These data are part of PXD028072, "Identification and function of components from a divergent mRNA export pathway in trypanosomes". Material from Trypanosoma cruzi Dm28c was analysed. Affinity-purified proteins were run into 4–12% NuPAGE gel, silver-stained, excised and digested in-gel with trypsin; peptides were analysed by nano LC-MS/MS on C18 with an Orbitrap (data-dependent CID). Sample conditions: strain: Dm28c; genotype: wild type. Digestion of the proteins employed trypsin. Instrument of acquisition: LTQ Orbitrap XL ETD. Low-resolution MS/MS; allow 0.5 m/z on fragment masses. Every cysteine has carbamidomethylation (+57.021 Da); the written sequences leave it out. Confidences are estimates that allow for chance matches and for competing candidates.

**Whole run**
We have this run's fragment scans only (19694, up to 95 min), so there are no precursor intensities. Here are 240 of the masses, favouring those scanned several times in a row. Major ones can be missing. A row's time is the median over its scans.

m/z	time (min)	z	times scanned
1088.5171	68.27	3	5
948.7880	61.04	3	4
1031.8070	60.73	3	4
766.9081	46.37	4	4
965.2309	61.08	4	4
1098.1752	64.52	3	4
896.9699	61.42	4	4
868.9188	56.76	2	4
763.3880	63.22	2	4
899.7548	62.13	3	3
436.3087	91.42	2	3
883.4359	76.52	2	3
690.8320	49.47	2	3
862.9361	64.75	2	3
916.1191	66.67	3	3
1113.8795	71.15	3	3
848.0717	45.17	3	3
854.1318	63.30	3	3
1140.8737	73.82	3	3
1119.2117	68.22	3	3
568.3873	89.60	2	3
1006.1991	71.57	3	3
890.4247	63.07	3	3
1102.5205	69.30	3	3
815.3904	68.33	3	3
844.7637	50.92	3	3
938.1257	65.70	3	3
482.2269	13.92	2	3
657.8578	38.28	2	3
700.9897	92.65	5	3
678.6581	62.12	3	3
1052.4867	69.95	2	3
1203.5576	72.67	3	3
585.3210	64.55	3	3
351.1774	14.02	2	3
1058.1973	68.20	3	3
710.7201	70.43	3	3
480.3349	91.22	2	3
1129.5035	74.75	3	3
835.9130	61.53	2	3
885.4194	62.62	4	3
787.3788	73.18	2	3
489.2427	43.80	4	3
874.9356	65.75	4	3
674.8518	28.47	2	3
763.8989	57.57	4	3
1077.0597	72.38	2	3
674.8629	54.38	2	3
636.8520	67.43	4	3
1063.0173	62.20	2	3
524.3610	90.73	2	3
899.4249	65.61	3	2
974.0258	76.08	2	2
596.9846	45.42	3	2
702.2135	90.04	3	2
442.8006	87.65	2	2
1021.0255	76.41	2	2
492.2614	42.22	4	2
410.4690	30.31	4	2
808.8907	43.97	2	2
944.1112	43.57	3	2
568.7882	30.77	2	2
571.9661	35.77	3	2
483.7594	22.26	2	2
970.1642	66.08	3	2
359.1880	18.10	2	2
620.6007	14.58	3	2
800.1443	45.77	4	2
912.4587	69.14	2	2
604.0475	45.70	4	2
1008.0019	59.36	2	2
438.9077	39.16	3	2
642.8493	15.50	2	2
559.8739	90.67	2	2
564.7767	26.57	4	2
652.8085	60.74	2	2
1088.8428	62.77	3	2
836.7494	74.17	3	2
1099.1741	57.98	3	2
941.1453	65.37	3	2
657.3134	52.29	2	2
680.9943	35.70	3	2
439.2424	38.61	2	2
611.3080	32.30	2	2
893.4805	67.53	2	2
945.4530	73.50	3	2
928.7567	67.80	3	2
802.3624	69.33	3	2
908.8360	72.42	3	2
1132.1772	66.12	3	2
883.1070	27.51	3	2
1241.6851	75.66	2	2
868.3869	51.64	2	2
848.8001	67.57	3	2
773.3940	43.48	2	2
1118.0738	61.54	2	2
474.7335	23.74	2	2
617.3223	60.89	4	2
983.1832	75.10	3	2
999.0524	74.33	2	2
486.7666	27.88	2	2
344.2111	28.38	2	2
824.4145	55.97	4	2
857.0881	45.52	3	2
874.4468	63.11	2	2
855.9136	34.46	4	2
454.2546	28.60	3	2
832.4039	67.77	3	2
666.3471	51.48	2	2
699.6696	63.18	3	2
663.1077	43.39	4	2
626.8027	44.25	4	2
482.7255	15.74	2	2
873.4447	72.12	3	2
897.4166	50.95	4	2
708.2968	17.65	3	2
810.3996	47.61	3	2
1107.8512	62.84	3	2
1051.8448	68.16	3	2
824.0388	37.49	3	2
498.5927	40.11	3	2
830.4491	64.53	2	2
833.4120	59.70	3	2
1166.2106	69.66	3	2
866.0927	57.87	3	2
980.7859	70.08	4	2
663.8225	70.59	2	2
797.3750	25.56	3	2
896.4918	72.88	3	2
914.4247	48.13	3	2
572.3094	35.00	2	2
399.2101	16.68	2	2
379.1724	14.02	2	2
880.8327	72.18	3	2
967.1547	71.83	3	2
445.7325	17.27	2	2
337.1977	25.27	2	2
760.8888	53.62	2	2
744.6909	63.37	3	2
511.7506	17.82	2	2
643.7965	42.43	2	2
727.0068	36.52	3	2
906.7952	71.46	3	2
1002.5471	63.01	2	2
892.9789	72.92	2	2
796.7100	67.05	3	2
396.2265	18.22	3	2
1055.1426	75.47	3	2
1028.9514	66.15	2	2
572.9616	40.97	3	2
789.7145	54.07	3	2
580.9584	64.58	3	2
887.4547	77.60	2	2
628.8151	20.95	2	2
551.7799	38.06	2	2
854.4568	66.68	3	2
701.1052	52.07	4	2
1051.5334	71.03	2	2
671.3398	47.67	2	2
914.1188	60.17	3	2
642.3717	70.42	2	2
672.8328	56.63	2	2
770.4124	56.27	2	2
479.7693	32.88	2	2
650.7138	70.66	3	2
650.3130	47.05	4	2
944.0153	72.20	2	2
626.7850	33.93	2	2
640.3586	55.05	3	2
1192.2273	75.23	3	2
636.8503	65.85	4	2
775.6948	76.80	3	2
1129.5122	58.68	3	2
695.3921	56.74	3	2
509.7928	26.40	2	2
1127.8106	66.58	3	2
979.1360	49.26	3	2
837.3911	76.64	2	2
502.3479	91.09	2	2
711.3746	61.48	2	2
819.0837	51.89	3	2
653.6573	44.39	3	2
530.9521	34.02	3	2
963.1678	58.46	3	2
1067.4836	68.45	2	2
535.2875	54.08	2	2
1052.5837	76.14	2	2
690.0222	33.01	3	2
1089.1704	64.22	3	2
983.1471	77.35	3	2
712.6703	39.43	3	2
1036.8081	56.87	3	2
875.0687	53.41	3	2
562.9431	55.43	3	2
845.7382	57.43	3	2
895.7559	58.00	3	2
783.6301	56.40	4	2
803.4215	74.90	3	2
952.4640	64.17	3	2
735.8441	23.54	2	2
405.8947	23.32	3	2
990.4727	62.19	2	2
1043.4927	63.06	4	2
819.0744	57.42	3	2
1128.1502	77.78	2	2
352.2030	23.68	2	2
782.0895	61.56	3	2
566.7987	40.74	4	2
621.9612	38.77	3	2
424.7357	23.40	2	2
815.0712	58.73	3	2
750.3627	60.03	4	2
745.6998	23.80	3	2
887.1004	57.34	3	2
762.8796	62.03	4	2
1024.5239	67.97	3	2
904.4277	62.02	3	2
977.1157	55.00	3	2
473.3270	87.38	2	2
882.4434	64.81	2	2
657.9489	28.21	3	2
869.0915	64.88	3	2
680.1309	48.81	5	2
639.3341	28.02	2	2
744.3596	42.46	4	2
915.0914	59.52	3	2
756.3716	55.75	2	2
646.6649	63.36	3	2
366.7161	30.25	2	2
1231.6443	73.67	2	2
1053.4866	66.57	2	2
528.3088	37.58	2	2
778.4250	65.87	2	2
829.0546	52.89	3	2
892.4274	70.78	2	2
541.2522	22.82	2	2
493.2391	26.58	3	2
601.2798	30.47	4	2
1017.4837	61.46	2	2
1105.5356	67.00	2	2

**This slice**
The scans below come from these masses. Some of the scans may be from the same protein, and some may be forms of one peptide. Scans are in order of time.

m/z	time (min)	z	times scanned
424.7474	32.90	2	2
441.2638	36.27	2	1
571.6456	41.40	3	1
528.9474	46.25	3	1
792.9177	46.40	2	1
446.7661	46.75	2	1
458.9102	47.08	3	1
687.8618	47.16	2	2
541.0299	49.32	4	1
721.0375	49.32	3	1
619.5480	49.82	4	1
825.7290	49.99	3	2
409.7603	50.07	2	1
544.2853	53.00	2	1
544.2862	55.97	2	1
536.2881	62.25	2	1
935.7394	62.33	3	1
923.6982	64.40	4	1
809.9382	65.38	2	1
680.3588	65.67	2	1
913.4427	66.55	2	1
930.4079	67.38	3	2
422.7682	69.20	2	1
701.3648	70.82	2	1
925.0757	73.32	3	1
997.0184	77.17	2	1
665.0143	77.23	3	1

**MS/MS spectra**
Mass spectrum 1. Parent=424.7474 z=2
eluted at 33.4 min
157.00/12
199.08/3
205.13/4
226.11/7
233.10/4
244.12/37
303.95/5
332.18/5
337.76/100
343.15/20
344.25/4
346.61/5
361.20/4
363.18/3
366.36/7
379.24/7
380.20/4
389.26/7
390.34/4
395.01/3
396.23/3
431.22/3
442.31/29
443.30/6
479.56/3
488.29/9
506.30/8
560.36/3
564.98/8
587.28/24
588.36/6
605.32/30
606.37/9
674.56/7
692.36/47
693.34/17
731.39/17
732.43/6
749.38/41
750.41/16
Assignments:
343.15  y3 +VPK
442.31  y4 +V
605.32  y5 +Y
692.36  y6 +S
749.38  y7 +G
157.00  b2 +VG
506.30  b5 +SYV
337.76  y6-H2O++
731.39  y7-H2O
389.26  b4-H2O
488.29  b5-H2O
587.28  b6-H2O
244.12  y2 or b3
443.30  y4 13C
606.37  y5 13C
693.34  y6 13C
750.41  y7 13C
Best candidate: VGSYVVPK [very strong, 99%]

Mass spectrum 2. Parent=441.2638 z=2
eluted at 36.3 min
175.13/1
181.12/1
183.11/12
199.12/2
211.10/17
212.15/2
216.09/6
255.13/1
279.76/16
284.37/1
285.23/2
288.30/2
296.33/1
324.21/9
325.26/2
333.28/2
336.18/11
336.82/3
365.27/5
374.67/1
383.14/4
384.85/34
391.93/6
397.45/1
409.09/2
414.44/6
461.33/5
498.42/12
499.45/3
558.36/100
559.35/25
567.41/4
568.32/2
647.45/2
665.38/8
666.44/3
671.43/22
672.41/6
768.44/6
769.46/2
Assignments:
175.13  y1 +R
461.33  y4 +QSA
558.36  y5 +P
279.76  y5++
671.43  y6 +L
336.18  y6++
768.44  y7 +P
384.85  y7++
211.10  b2 +LP
324.21  b3 +L
183.11  a2
559.35  y5 13C
672.41  y6 13C
769.46  y7 13C
Best candidate: LPLPQSAR [very strong, 99%]

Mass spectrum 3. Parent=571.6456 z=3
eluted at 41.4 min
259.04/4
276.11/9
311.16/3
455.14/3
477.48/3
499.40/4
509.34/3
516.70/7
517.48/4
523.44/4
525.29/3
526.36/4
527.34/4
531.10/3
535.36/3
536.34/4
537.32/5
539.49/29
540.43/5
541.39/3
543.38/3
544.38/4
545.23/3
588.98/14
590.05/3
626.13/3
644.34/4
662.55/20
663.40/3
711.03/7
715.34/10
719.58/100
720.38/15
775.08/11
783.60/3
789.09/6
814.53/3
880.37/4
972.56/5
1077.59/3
Assignments:
1077.59  y9
539.49  y9++
588.98  y10++ +V
662.55  y11++ +F
719.58  y12++ +N
783.60  y13++ +Q
276.11  b2 +FQ
537.32  b4 +NF
259.04  b2-NH3
715.34  b6-H2O
775.08  b13-H2O++ or y13-NH3++
Best candidate: FQNFVPAIQHEVRK [very strong, 99%]

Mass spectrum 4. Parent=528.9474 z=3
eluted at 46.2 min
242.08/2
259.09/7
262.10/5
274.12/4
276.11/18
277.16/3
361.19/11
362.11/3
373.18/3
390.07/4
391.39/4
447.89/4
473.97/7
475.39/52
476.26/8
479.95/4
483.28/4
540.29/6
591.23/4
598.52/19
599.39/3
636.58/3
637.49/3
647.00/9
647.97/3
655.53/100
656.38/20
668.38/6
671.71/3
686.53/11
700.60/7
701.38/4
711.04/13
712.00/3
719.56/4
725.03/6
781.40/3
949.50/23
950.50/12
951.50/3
Relative to scan 3, the neutral mass is about 128.09 Da lighter. The peaks in common include that scan's b2. Shifted by that mass, divided by the ion's charge: scan 3's y9 to 949.50 (y8 here), y9++ to 475.39 (y8++ here), y11++ to 598.52 (y10++ here), y12++ to 655.53 (y11++ here), y13++ to 719.56 (y12++ here).
Assignments:
274.12  y2 +VR
540.29  y4 +HE
668.38  y5 +Q
781.40  y6 +I
391.39  y6++
949.50  y8 +PA
475.39  y8++
598.52  y10++ +FV
655.53  y11++ +N
719.56  y12++ +Q
276.11  b2 +FQ
390.07  b3 +N
259.09  b2-NH3
373.18  b3-NH3
950.50  y8 13C
Best candidate: FQNFVPAIQHEVR [very strong, 99%]

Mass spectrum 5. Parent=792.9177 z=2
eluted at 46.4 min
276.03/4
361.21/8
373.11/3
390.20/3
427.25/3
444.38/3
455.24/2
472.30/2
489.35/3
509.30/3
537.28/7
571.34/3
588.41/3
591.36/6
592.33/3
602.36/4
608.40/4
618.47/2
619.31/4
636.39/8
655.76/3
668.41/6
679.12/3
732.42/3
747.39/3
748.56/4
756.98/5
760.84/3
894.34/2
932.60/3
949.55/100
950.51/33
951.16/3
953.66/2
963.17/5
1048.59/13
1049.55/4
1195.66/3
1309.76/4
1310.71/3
Same neutral mass as scan 4, in a different charge state and at about the same time. The peaks in common include that scan's b2, b3, y5 and y8.
Assignments:
668.41  y5
949.55  y8 +PAI
1048.59  y9 +V
1195.66  y10 +F
1309.76  y11 +N
276.03  b2 +FQ
390.20  b3 +N
537.28  b4 +F
636.39  b5 +V
932.60  y8-NH3
373.11  b3-NH3
618.47  b5-H2O
619.31  b5-NH3
509.30  a4
608.40  a5
950.51  y8 13C
1049.55  y9 13C
1310.71  y11 13C
Best candidate: FQNFVPAIQHEVR [very strong, 99%]

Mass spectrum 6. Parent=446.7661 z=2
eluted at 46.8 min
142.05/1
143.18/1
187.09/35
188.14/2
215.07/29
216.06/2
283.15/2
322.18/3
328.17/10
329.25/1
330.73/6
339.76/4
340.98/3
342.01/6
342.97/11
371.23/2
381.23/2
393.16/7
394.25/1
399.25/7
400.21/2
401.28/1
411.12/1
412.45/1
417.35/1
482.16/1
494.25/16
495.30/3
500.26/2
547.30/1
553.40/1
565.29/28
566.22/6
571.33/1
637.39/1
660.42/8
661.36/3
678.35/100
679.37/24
Assignments:
322.18  y2 +FR
393.16  y3 +A
494.25  y4 +T
565.29  y5 +A
678.35  y6 +L
339.76  y6++
215.07  b2 +TI
328.17  b3 +L
399.25  b4 +A
500.26  b5 +T
660.42  y6-H2O
330.73  y6-H2O++
187.09  a2
394.25  y3 13C
400.21  b4 13C
495.30  y4 13C
566.22  y5 13C
679.37  y6 13C
Best candidate: TILATAFR [very strong, 99%]

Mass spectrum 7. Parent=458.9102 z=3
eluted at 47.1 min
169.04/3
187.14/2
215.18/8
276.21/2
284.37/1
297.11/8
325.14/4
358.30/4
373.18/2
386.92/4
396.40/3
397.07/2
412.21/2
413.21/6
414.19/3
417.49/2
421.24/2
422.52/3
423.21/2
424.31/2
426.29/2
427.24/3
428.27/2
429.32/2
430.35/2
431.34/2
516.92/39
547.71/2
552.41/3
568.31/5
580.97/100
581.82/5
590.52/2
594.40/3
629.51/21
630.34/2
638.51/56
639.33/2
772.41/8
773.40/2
Assignments:
568.31  y6
358.30  y7++ +F
772.41  y8 +G
386.92  y8++
516.92  y10++ +FI
552.41  y11++ +A
580.97  y12++ +G
638.51  y13++ +D
215.18  b2 +VD
423.21  y4-NH3
629.51  y13-H2O++
325.14  b4-H2O
187.14  a2
773.40  y8 13C
Best candidate: VDGAFIGFGAGVHK [very strong, 99%]

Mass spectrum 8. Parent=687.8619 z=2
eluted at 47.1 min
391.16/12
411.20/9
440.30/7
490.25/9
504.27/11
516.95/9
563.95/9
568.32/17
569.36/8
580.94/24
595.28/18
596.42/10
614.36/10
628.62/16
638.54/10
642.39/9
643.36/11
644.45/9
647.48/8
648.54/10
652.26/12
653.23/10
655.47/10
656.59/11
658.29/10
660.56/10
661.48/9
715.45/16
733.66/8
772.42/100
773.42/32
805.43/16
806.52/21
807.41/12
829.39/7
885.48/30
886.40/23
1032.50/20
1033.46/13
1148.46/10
Same neutral mass as scan 7, at another charge and at about the same time. Recurring here: scan 7's y6, y8, y10++, y12++ and y13++.
Assignments:
440.30  y4
568.32  y6 +GA
715.45  y7 +F
772.42  y8 +G
885.48  y9 +I
1032.50  y10 +F
516.95  y10++
580.94  y12++ +GA
638.54  y13++ +D
490.25  b5
642.39  b7-H2O
569.36  y6 13C
773.42  y8 13C
1033.46  y10 13C
Best candidate: VDGAFIGFGAGVHK [very strong, 99%]

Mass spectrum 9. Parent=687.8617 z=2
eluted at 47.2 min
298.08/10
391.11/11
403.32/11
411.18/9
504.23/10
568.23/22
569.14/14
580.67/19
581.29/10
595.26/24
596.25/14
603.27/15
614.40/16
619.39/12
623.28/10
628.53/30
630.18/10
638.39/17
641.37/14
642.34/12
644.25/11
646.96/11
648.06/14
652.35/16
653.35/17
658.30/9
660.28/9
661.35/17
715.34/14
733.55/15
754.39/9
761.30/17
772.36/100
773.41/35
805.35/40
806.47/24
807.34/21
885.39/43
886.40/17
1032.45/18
The same neutral mass as scan 7, in a different charge state and at about the same time. Shared peaks include that scan's y6, y8 and y13++.
Assignments:
568.23  y6
715.34  y7 +F
772.36  y8 +G
885.39  y9 +I
1032.45  y10 +F
638.39  y13++ +DGA
603.27  b6
660.28  b7 +G
773.41  y8 13C
886.40  y9 13C
Best candidate: VDGAFIGFGAGVHK [very strong, 99%]

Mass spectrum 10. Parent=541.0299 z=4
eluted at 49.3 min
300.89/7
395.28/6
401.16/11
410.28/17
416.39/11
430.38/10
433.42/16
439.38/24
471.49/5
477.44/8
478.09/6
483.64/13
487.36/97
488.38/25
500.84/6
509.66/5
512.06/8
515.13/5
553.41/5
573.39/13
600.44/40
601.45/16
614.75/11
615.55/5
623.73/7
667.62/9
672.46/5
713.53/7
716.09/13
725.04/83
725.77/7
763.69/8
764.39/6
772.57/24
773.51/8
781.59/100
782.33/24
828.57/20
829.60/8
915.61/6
Assignments:
430.38  y4
487.36  y5 +G
600.44  y6 +L
300.89  y6++
713.53  y7 +L
828.57  y8 +D
915.61  y9 +S
573.39  b10++
623.73  b11++ +T
416.39  b11+++
667.62  b12++ +S
725.04  b13++ +D
483.64  b13+++
781.59  b14++ +L
716.09  b13-H2O++
772.57  b14-H2O++
488.38  y5 13C
601.45  y6 13C
829.60  y8 13C
Best candidate: EKEEASKDNNTSDLLGGLLK [strong, 90%]

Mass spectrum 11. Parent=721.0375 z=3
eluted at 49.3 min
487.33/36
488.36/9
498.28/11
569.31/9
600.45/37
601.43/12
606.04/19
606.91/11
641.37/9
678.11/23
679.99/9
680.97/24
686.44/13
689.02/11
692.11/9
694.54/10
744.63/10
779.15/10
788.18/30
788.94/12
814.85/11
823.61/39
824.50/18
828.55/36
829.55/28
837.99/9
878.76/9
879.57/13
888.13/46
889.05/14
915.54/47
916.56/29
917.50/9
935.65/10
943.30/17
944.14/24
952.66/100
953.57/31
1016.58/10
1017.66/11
Same neutral mass as scan 10, in a different charge state and at about the same time. The peaks in common include that scan's y5, y6, y8 and y9.
Assignments:
487.33  y5
600.45  y6 +L
828.55  y8 +DL
915.54  y9 +S
744.63  y14++
788.18  y15++ +S
823.61  y16++ +A
888.13  y17++ +E
952.66  y18++ +E
837.99  b15++
498.28  b4-H2O
569.31  b5-H2O
1016.58  y10 or y19++
488.36  y5 13C
601.43  y6 13C
916.56  y9 13C
Best candidate: EKEEASKDNNTSDLLGGLLK [very strong, 99%]

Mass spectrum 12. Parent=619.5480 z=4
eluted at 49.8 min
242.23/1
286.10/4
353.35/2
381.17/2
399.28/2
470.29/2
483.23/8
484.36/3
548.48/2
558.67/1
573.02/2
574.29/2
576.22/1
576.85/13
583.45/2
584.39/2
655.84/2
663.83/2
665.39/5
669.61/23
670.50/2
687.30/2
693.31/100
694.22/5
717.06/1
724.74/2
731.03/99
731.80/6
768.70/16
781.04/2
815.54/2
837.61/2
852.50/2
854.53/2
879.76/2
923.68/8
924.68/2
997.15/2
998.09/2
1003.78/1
Assignments:
483.23  y4
669.61  y17+++
693.31  y18+++ +A
731.03  y19+++ +I
768.70  y20+++ +I
286.10  b3 +GDI
399.28  b4 +I
997.15  b18++
484.36  y4 13C
Best candidate: GDIIACSPLLSHHDEEAFPNPR [strong, 90%]

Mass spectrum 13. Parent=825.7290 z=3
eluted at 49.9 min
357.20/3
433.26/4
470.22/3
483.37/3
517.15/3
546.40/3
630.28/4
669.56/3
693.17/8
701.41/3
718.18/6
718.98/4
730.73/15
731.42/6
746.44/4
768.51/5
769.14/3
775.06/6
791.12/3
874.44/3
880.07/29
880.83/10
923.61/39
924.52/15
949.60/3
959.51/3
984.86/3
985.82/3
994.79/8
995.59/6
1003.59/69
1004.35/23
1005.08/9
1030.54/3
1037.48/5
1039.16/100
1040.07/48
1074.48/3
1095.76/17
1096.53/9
Same neutral mass as scan 12, in a different charge state and at about the same time. The peaks in common include that scan's y4, y18+++ and y19+++.
Assignments:
483.37  y4
959.51  y8
1074.48  y9 +D
718.18  y12++ +SHH
775.06  y13++ +L
880.07  y15++ +PL
1003.59  y17++ +CS
1039.16  y18++ +A
693.17  y18+++
1095.76  y19++ +I
730.73  y19+++
470.22  b5
923.61  y16++ or b17++
Best candidate: GDIIACSPLLSHHDEEAFPNPR [very strong, 99%]

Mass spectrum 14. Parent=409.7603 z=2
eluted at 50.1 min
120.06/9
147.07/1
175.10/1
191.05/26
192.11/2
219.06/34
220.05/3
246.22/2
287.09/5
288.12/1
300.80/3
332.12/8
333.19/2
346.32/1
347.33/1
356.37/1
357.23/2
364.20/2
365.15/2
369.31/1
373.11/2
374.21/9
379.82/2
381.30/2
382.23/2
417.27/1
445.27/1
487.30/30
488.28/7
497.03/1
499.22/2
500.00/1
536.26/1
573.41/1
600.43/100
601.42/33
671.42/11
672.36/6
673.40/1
Assignments:
374.21  y3 +QVK
487.30  y4 +L
600.43  y5 +L
300.80  y5++
671.42  y6 +A
219.06  b2 +FA
332.12  b3 +L
672.36  b6 +LQV
191.05  a2
488.28  y4 13C
601.42  y5 13C
673.40  b6 13C
Best candidate: FALLQVK [very strong, 99%]

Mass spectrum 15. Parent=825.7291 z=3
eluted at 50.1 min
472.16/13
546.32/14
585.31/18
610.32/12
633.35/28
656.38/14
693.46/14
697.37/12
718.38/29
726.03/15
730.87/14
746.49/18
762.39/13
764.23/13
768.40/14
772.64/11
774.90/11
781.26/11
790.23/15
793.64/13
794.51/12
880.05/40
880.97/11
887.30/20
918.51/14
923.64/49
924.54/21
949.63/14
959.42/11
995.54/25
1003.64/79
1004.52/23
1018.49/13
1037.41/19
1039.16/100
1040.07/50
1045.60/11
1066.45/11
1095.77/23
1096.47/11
The same precursor as scan 13 and at about the same time. Shared peaks include scan 13's y8, y12++, y13++, y15++, y17++, y18++, y19++ and y19+++.
Assignments:
959.42  y8
718.38  y12++
774.90  y13++ +L
880.05  y15++ +PL
1003.64  y17++ +CS
1039.16  y18++ +A
1095.77  y19++ +I
730.87  y19+++
1045.60  b19++
923.64  y16++ or b17++
Best candidate: GDIIACSPLLSHHDEEAFPNPR [strong, 90%]

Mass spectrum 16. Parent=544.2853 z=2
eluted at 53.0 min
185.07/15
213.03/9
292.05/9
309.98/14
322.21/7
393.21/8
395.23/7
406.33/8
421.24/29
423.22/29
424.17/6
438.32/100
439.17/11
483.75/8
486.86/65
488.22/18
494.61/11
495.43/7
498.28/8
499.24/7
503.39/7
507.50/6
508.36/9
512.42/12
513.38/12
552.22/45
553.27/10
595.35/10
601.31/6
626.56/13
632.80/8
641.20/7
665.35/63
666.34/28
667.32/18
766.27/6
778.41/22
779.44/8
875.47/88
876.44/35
Assignments:
322.21  y2 +M(ox)R
421.24  y3 +V
552.22  y4 +M
665.35  y5 +L
778.41  y6 +L
875.47  y7 +P
438.32  y7++
486.86  y8++ +P
213.03  b2 +DP
309.98  b3 +P
423.22  b4 +L
766.27  b7 +LMV
292.05  b3-H2O
185.07  a2
395.23  a4
424.17  b4 13C
553.27  y4 13C
666.34  y5 13C
779.44  y6 13C
876.44  y7 13C
Best candidate: DPPLLMVM(ox)R [very strong, 99%]

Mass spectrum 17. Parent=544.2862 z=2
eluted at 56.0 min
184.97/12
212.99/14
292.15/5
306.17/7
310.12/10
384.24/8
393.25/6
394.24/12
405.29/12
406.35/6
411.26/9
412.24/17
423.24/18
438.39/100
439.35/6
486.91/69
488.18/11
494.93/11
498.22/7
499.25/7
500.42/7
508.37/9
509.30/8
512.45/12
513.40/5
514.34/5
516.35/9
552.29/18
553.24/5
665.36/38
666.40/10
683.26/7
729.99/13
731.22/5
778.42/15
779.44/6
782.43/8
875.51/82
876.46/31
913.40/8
Same precursor as scan 16, but 3 min later. A modification may sit on another residue here, which would move the fragments between the two sites. Shared peaks include scan 16's b3, b4, y4, y5, y6, y7, y7++ and y8++.
Assignments:
306.17  y2 +MR
405.29  y3 +V
552.29  y4 +M(ox)
665.36  y5 +L
778.42  y6 +L
875.51  y7 +P
438.39  y7++
486.91  y8++ +P
212.99  b2 +DP
310.12  b3 +P
423.24  b4 +L
683.26  b6 +LM(ox)
782.43  b7 +V
913.40  b8 +M
292.15  b3-H2O
184.97  a2
508.37  a5
553.24  y4 13C
666.40  y5 13C
779.44  y6 13C
876.46  y7 13C
Best candidate: DPPLLM(ox)VMR [very strong, 99%]

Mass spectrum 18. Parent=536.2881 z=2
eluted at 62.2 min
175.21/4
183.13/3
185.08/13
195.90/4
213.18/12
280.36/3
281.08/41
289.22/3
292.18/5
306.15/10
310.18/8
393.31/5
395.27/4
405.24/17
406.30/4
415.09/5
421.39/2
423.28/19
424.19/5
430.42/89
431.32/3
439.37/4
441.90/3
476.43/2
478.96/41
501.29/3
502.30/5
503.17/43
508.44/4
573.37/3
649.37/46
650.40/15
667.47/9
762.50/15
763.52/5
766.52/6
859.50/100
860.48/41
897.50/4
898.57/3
Relative to scan 16, the neutral mass is about 15.99 Da lighter. Shared peaks include that scan's b2, b3, b4 and b7. Moved by the same mass: scan 16's y2 to 306.15, y3 to 405.24, y5 to 649.37, y6 to 762.50, y7 to 859.50.
Assignments:
175.21  y1 +R
306.15  y2 +M
405.24  y3 +V
649.37  y5 +LM
762.50  y6 +L
859.50  y7 +P
430.42  y7++
478.96  y8++ +P
213.18  b2 +DP
310.18  b3 +P
423.28  b4 +L
667.47  b6 +LM
766.52  b7 +V
897.50  b8 +M
289.22  y2-NH3
292.18  b3-H2O
185.08  a2
395.27  a4
508.44  a5
406.30  y3 13C
424.19  b4 13C
650.40  y5 13C
763.52  y6 13C
860.48  y7 13C
898.57  b8 13C
Best candidate: DPPLLMVMR [very strong, 99%]

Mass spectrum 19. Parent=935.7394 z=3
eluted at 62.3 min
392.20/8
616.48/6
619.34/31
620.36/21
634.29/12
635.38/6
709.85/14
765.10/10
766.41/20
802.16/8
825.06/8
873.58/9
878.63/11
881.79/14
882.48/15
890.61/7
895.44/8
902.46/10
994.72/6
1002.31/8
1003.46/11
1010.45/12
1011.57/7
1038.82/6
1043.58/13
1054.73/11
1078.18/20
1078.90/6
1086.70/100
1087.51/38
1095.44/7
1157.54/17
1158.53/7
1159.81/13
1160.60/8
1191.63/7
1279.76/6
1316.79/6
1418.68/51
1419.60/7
Assignments:
619.34  y5
766.41  y6 +M(ox)
895.44  y7 +E
1010.45  y8 +D
881.79  y14++
1002.31  y16++ +QL
1086.70  y18++ +PA
1159.81  y19++ +F
634.29  b5
1043.58  b9
902.46  a8
825.06  b14++ or y13++
1157.54  b10 or y9
635.38  b5 13C
Best candidate: EIDEFPAQLNYDNVM(ox)DEM(ox)PFAER [strong, 90%]

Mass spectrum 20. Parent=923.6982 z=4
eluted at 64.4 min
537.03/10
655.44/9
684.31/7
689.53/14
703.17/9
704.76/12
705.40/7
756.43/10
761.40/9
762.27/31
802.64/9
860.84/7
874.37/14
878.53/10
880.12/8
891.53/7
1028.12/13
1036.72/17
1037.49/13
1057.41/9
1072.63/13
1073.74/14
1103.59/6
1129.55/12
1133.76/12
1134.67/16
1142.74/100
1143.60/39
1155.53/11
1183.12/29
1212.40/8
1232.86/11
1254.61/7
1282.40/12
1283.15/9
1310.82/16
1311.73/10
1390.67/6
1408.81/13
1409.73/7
Assignments:
761.40  y6
1072.63  y9 +PTL
1129.55  y10 +G
1036.72  y18++
1142.74  y20++ +PD
762.27  y20+++
1408.81  b11
704.76  b11++
1232.86  b20++
1282.40  b21++ +V
1310.82  b22++ +G
891.53  b7-H2O
1390.67  b11-H2O
537.03  y9++ or b4-H2O
874.37  y7 or b22+++
1183.12  b19++ or y21-H2O++
Best candidate: EYDFQLLRDEVPDPDYHTMVVGPTLNQCLVK [strong, 90%]

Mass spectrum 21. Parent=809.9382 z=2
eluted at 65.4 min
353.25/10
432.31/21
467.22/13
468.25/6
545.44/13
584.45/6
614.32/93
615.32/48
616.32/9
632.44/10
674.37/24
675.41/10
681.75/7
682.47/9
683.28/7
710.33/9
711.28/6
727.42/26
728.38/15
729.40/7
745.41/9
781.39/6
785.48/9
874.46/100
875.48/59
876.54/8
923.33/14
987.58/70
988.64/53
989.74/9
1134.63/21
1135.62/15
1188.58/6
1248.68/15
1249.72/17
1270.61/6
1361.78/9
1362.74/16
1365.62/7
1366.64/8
Assignments:
432.31  y4
545.44  y5 +L
674.37  y6 +E
874.46  y8 +AE
987.58  y9 +L
1134.63  y10 +F
1248.68  y11 +N
1361.78  y12 +L
632.44  b5
745.41  b6 +L
785.48  y7-H2O
353.25  b3-H2O
467.22  b4-H2O
614.32  b5-H2O
727.42  b6-H2O
1270.61  b11-H2O
615.32  b5-H2O 13C
675.41  y6 13C
875.48  y8 13C
988.64  y9 13C
1135.62  y10 13C
Best candidate: EQLNFLAEELTIAK [very strong, 99%]

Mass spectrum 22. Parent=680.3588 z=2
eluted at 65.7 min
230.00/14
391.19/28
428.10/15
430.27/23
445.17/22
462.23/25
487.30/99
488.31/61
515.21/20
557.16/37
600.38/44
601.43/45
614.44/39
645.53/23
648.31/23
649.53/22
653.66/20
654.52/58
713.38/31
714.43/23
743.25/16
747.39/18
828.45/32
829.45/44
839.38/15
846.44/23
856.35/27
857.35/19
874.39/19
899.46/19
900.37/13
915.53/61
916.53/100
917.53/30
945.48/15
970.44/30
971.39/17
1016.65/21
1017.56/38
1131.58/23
Relative to scan 10, the neutral mass is about 801.39 Da lighter. The peaks in common include that scan's y4, y5, y6, y7, y8 and y9.
Assignments:
430.27  y4
487.30  y5 +G
600.38  y6 +L
713.38  y7 +L
828.45  y8 +D
915.53  y9 +S
1016.65  y10 +T
230.00  b2 +DN
445.17  b4 +NT
428.10  b4-NH3
515.21  b5-NH3
743.25  b7-NH3
856.35  b8-NH3
970.44  b10-NH3
857.35  b8-NH3 13C
971.39  b10-NH3 13C
Best candidate: DNNTSDLLGGLLK [very strong, 99%]

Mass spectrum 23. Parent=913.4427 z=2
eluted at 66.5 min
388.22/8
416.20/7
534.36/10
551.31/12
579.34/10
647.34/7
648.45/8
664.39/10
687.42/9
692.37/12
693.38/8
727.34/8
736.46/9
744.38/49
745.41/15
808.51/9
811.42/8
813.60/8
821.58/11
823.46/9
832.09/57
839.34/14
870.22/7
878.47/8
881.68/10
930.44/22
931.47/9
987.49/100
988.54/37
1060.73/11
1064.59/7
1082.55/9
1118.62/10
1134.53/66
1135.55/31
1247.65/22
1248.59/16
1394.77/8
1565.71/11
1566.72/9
Assignments:
687.42  y6
744.38  y7 +G
930.44  y8 +W
987.49  y9 +G
1134.53  y10 +F
1247.65  y11 +L
1394.77  y12 +F
1565.71  y15 +GGG
832.09  y16++ +P
579.34  b6
692.37  b7 +L
839.34  b8 +F
1082.55  b10 +GW
727.34  y7-NH3
878.47  b9-H2O
1064.59  b10-H2O
551.31  a6
664.39  a7
811.42  a8
745.41  y7 13C
931.47  y8 13C
988.54  y9 13C
1135.55  y10 13C
1248.59  y11 13C
1566.72  y15 13C
Best candidate: YPGGGFLFGWGNNGLNR [very strong, 99%]

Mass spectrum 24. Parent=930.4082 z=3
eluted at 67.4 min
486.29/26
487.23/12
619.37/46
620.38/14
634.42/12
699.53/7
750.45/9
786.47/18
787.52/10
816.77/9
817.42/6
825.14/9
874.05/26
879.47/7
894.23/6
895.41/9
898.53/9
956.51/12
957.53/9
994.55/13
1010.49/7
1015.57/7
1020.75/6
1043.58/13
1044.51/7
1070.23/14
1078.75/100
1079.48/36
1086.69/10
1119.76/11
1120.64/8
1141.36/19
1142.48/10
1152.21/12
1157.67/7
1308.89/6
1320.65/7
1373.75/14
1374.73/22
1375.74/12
Compared with scan 19, this peptide measures about 15.99 Da lighter. The peaks in common include scan 19's b5, b9 and y5. Shifted by that mass, divided by the ion's charge: that scan's y6 to 750.45, y7 to 879.47, y14++ to 874.05, y18++ to 1078.75, y19++ to 1152.21.
Assignments:
619.37  y5
750.45  y6 +M
879.47  y7 +E
816.77  y13++
874.05  y14++ +N
1078.75  y18++
1152.21  y19++ +F
634.42  b5
1043.58  b9
1157.67  b10 +N
1320.65  b11 +Y
825.14  b14++ +DNV
898.53  b15++ +M(ox)
1020.75  b17++ +DE
1015.57  a9
994.55  y8 or y16++
620.38  y5 13C
1044.51  b9 13C
Best candidate: EIDEFPAQLNYDNVM(ox)DEMPFAER [strong, 90%] or EIDEFPAQLNYDNVMDEM(ox)PFAER [very weak, 5%]
The fragments leave the site open.

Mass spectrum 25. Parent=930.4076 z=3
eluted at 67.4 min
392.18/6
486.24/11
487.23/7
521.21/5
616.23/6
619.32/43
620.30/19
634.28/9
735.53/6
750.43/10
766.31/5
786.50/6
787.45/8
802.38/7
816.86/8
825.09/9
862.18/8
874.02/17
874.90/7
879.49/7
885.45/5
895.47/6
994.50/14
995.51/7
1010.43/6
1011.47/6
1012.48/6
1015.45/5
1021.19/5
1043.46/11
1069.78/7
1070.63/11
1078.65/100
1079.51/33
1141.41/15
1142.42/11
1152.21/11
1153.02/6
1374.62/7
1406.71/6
Same precursor as scan 24 and at about the same time. A modification may sit on another residue here, which would move the fragments between the two sites. Recurring here: that scan's b5, b9, b14++, y5, y13++, y14++, y18++ and y19++.
Assignments:
619.32  y5
895.47  y7 +EM(ox)
1010.43  y8 +D
1141.41  y9 +M
735.53  y12++ +DNV
816.86  y13++ +Y
874.02  y14++ +N
994.50  y16++ +QL
1078.65  y18++ +PA
1152.21  y19++ +F
487.23  b4
634.28  b5 +F
802.38  b7 +PA
1043.46  b9 +QL
825.09  b14++
1012.48  b17++ +MDE
616.23  b5-H2O
620.30  y5 13C
1142.42  y9 13C
Best candidate: EIDEFPAQLNYDNVMDEM(ox)PFAER [moderate, 80%] or EIDEFPAQLNYDNVM(ox)DEMPFAER [very weak, 20%]
The fragments leave the site open.

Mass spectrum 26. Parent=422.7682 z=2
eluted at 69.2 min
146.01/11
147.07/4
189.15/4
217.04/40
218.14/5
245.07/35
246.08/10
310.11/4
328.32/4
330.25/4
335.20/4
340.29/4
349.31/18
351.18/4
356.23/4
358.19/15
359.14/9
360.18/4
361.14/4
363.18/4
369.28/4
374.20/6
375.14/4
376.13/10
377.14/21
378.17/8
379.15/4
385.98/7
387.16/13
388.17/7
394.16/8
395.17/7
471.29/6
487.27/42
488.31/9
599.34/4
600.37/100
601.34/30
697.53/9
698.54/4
Assignments: none
Best candidate: none found

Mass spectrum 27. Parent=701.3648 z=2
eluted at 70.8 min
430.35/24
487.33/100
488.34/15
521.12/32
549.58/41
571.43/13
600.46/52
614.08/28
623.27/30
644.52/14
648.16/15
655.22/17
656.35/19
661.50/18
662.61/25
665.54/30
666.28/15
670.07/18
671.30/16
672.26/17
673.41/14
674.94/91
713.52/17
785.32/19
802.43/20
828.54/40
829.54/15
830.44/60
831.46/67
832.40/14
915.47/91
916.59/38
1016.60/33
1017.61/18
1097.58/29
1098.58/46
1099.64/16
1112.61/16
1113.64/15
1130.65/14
Assignments: none
Best candidate: none found

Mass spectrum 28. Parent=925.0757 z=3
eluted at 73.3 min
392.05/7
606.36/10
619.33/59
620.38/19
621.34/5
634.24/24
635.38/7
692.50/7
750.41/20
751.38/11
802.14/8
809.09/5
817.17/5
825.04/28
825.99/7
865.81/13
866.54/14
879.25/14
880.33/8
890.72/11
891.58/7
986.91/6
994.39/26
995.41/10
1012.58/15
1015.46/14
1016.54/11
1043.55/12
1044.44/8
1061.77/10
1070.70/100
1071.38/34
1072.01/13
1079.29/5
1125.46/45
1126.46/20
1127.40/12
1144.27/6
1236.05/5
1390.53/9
Against scan 24, the neutral mass is about 16.00 Da lighter. The peaks in common include that scan's b5, b9, b14++, y5, y6 and y7. Shifted by that mass, divided by the ion's charge: that scan's b15++ to 890.72, b17++ to 1012.58, y13++ to 809.09, y14++ to 865.81, y18++ to 1070.70.
Assignments:
619.33  y5
750.41  y6 +M
879.25  y7 +E
994.39  y8 +D
1125.46  y9 +M
809.09  y13++
865.81  y14++ +N
986.91  y16++ +QL
1070.70  y18++ +PA
1144.27  y19++ +F
634.24  b5
1043.55  b9
825.04  b14++
890.72  b15++ +M
1012.58  b17++ +DE
606.36  a5
1015.46  a9
620.38  y5 13C
635.38  b5 13C
751.38  y6 13C
880.33  y7 13C
995.41  y8 13C
1044.44  b9 13C
Best candidate: EIDEFPAQLNYDNVMDEMPFAER [strong, 90%]

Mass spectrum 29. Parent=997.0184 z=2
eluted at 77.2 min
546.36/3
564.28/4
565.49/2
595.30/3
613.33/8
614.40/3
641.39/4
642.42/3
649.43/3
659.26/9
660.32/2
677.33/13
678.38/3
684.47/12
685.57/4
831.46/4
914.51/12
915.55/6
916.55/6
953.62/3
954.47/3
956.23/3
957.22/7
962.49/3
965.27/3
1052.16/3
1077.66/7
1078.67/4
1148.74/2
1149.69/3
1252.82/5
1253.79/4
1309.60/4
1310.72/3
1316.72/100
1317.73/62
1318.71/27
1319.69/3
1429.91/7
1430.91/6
Assignments:
684.47  y5
831.46  y6 +M(ox)
1077.66  y8 +VF
1148.74  y9 +A
1316.72  y11 +PA
1429.91  y12 +I
564.28  b5
677.33  b6 +I
1309.60  b12
914.51  y16-H2O++
546.36  b5-H2O
649.43  a6
659.26  b6-H2O or y11++
678.38  b6 13C
685.57  y5 13C
1078.67  y8 13C
1310.72  b12 13C
1317.73  y11 13C
1430.91  y12 13C
Best candidate: M(ox)ESSLIPAAVFM(ox)PWLLR [strong, 90%]

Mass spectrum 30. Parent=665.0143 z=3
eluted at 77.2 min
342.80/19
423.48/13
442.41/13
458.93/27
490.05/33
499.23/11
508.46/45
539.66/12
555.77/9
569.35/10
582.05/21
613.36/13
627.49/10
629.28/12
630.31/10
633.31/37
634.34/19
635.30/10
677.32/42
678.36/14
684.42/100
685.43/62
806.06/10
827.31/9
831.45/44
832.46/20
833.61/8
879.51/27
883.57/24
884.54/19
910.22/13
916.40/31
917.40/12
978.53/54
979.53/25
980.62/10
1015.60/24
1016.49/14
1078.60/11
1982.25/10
The same neutral mass as scan 29, at another charge and at about the same time. Recurring here: that scan's b6, y5 and y6.
Assignments:
684.42  y5
342.80  y5++
831.45  y6 +M(ox)
978.53  y7 +F
490.05  y7++
539.66  y8++ +V
677.32  b6
423.48  b8++ +PA
916.40  b9 +A
458.93  b9++
1015.60  b10 +V
508.46  b10++
582.05  b11++ +F
910.22  b16++
569.35  y4-H2O
827.31  b8-H2O
499.23  b10-H2O++
678.36  b6 13C
832.46  y6 13C
917.40  b9 13C
979.53  y7 13C
1016.49  b10 13C
Best candidate: M(ox)ESSLIPAAVFM(ox)PWLLR [strong, 90%]

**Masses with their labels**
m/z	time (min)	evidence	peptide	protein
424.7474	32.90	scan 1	VGSYVVPK	CYP51
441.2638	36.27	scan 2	LPLPQSAR	CYP51
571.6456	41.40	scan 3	FQNFVPAIQHEVRK	CYP51
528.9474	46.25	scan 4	FQNFVPAIQHEVR	CYP51
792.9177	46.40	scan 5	FQNFVPAIQHEVR	CYP51
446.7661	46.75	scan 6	TILATAFR	CYP51
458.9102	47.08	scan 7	VDGAFIGFGAGVHK	CYP51
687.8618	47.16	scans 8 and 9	VDGAFIGFGAGVHK	CYP51
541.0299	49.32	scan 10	EKEEASKDNNTSDLLGGLLK	CYP51
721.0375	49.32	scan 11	EKEEASKDNNTSDLLGGLLK	CYP51
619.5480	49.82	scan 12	GDIIACSPLLSHHDEEAFPNPR	CYP51
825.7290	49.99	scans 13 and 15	GDIIACSPLLSHHDEEAFPNPR	CYP51
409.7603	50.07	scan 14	FALLQVK	CYP51
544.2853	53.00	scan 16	DPPLLMVM(ox)R	CYP51
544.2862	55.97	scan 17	DPPLLM(ox)VMR	CYP51
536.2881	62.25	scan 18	DPPLLMVMR	CYP51
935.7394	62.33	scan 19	EIDEFPAQLNYDNVM(ox)DEM(ox)PFAER	CYP51
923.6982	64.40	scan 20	EYDFQLLRDEVPDPDYHTMVVGPTLNQCLVK	CYP51
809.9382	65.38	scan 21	EQLNFLAEELTIAK	CYP51
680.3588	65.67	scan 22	DNNTSDLLGGLLK	CYP51
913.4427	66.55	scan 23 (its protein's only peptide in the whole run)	YPGGGFLFGWGNNGLNR	Uncharacterized protein (V5B330) (rests on one peptide)
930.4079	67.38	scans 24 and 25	EIDEFPAQLNYDNVM(ox)DEMPFAER (site uncertain)	CYP51
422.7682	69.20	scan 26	unlabelled	-
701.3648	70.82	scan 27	unlabelled	-
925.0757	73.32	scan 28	EIDEFPAQLNYDNVMDEMPFAER	CYP51
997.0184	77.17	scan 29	M(ox)ESSLIPAAVFM(ox)PWLLR	CYP51
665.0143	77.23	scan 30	M(ox)ESSLIPAAVFM(ox)PWLLR	CYP51

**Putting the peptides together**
- Scans 1, 2, 3, 4, 5, 6, 7, 8, 9, 10, 11, 12, 13, 14, 15, 16, 17, 18, 19, 20, 21, 22, 24, 25, 28, 29 and 30: 15 peptides of Sterol 14-alpha demethylase (CYP51, Q7Z1V1). These scans cover residues 125-152, 204-228, 248-267, 322-344, 353-361, 369-398, 408-421 and 427-472 of its 481 residues.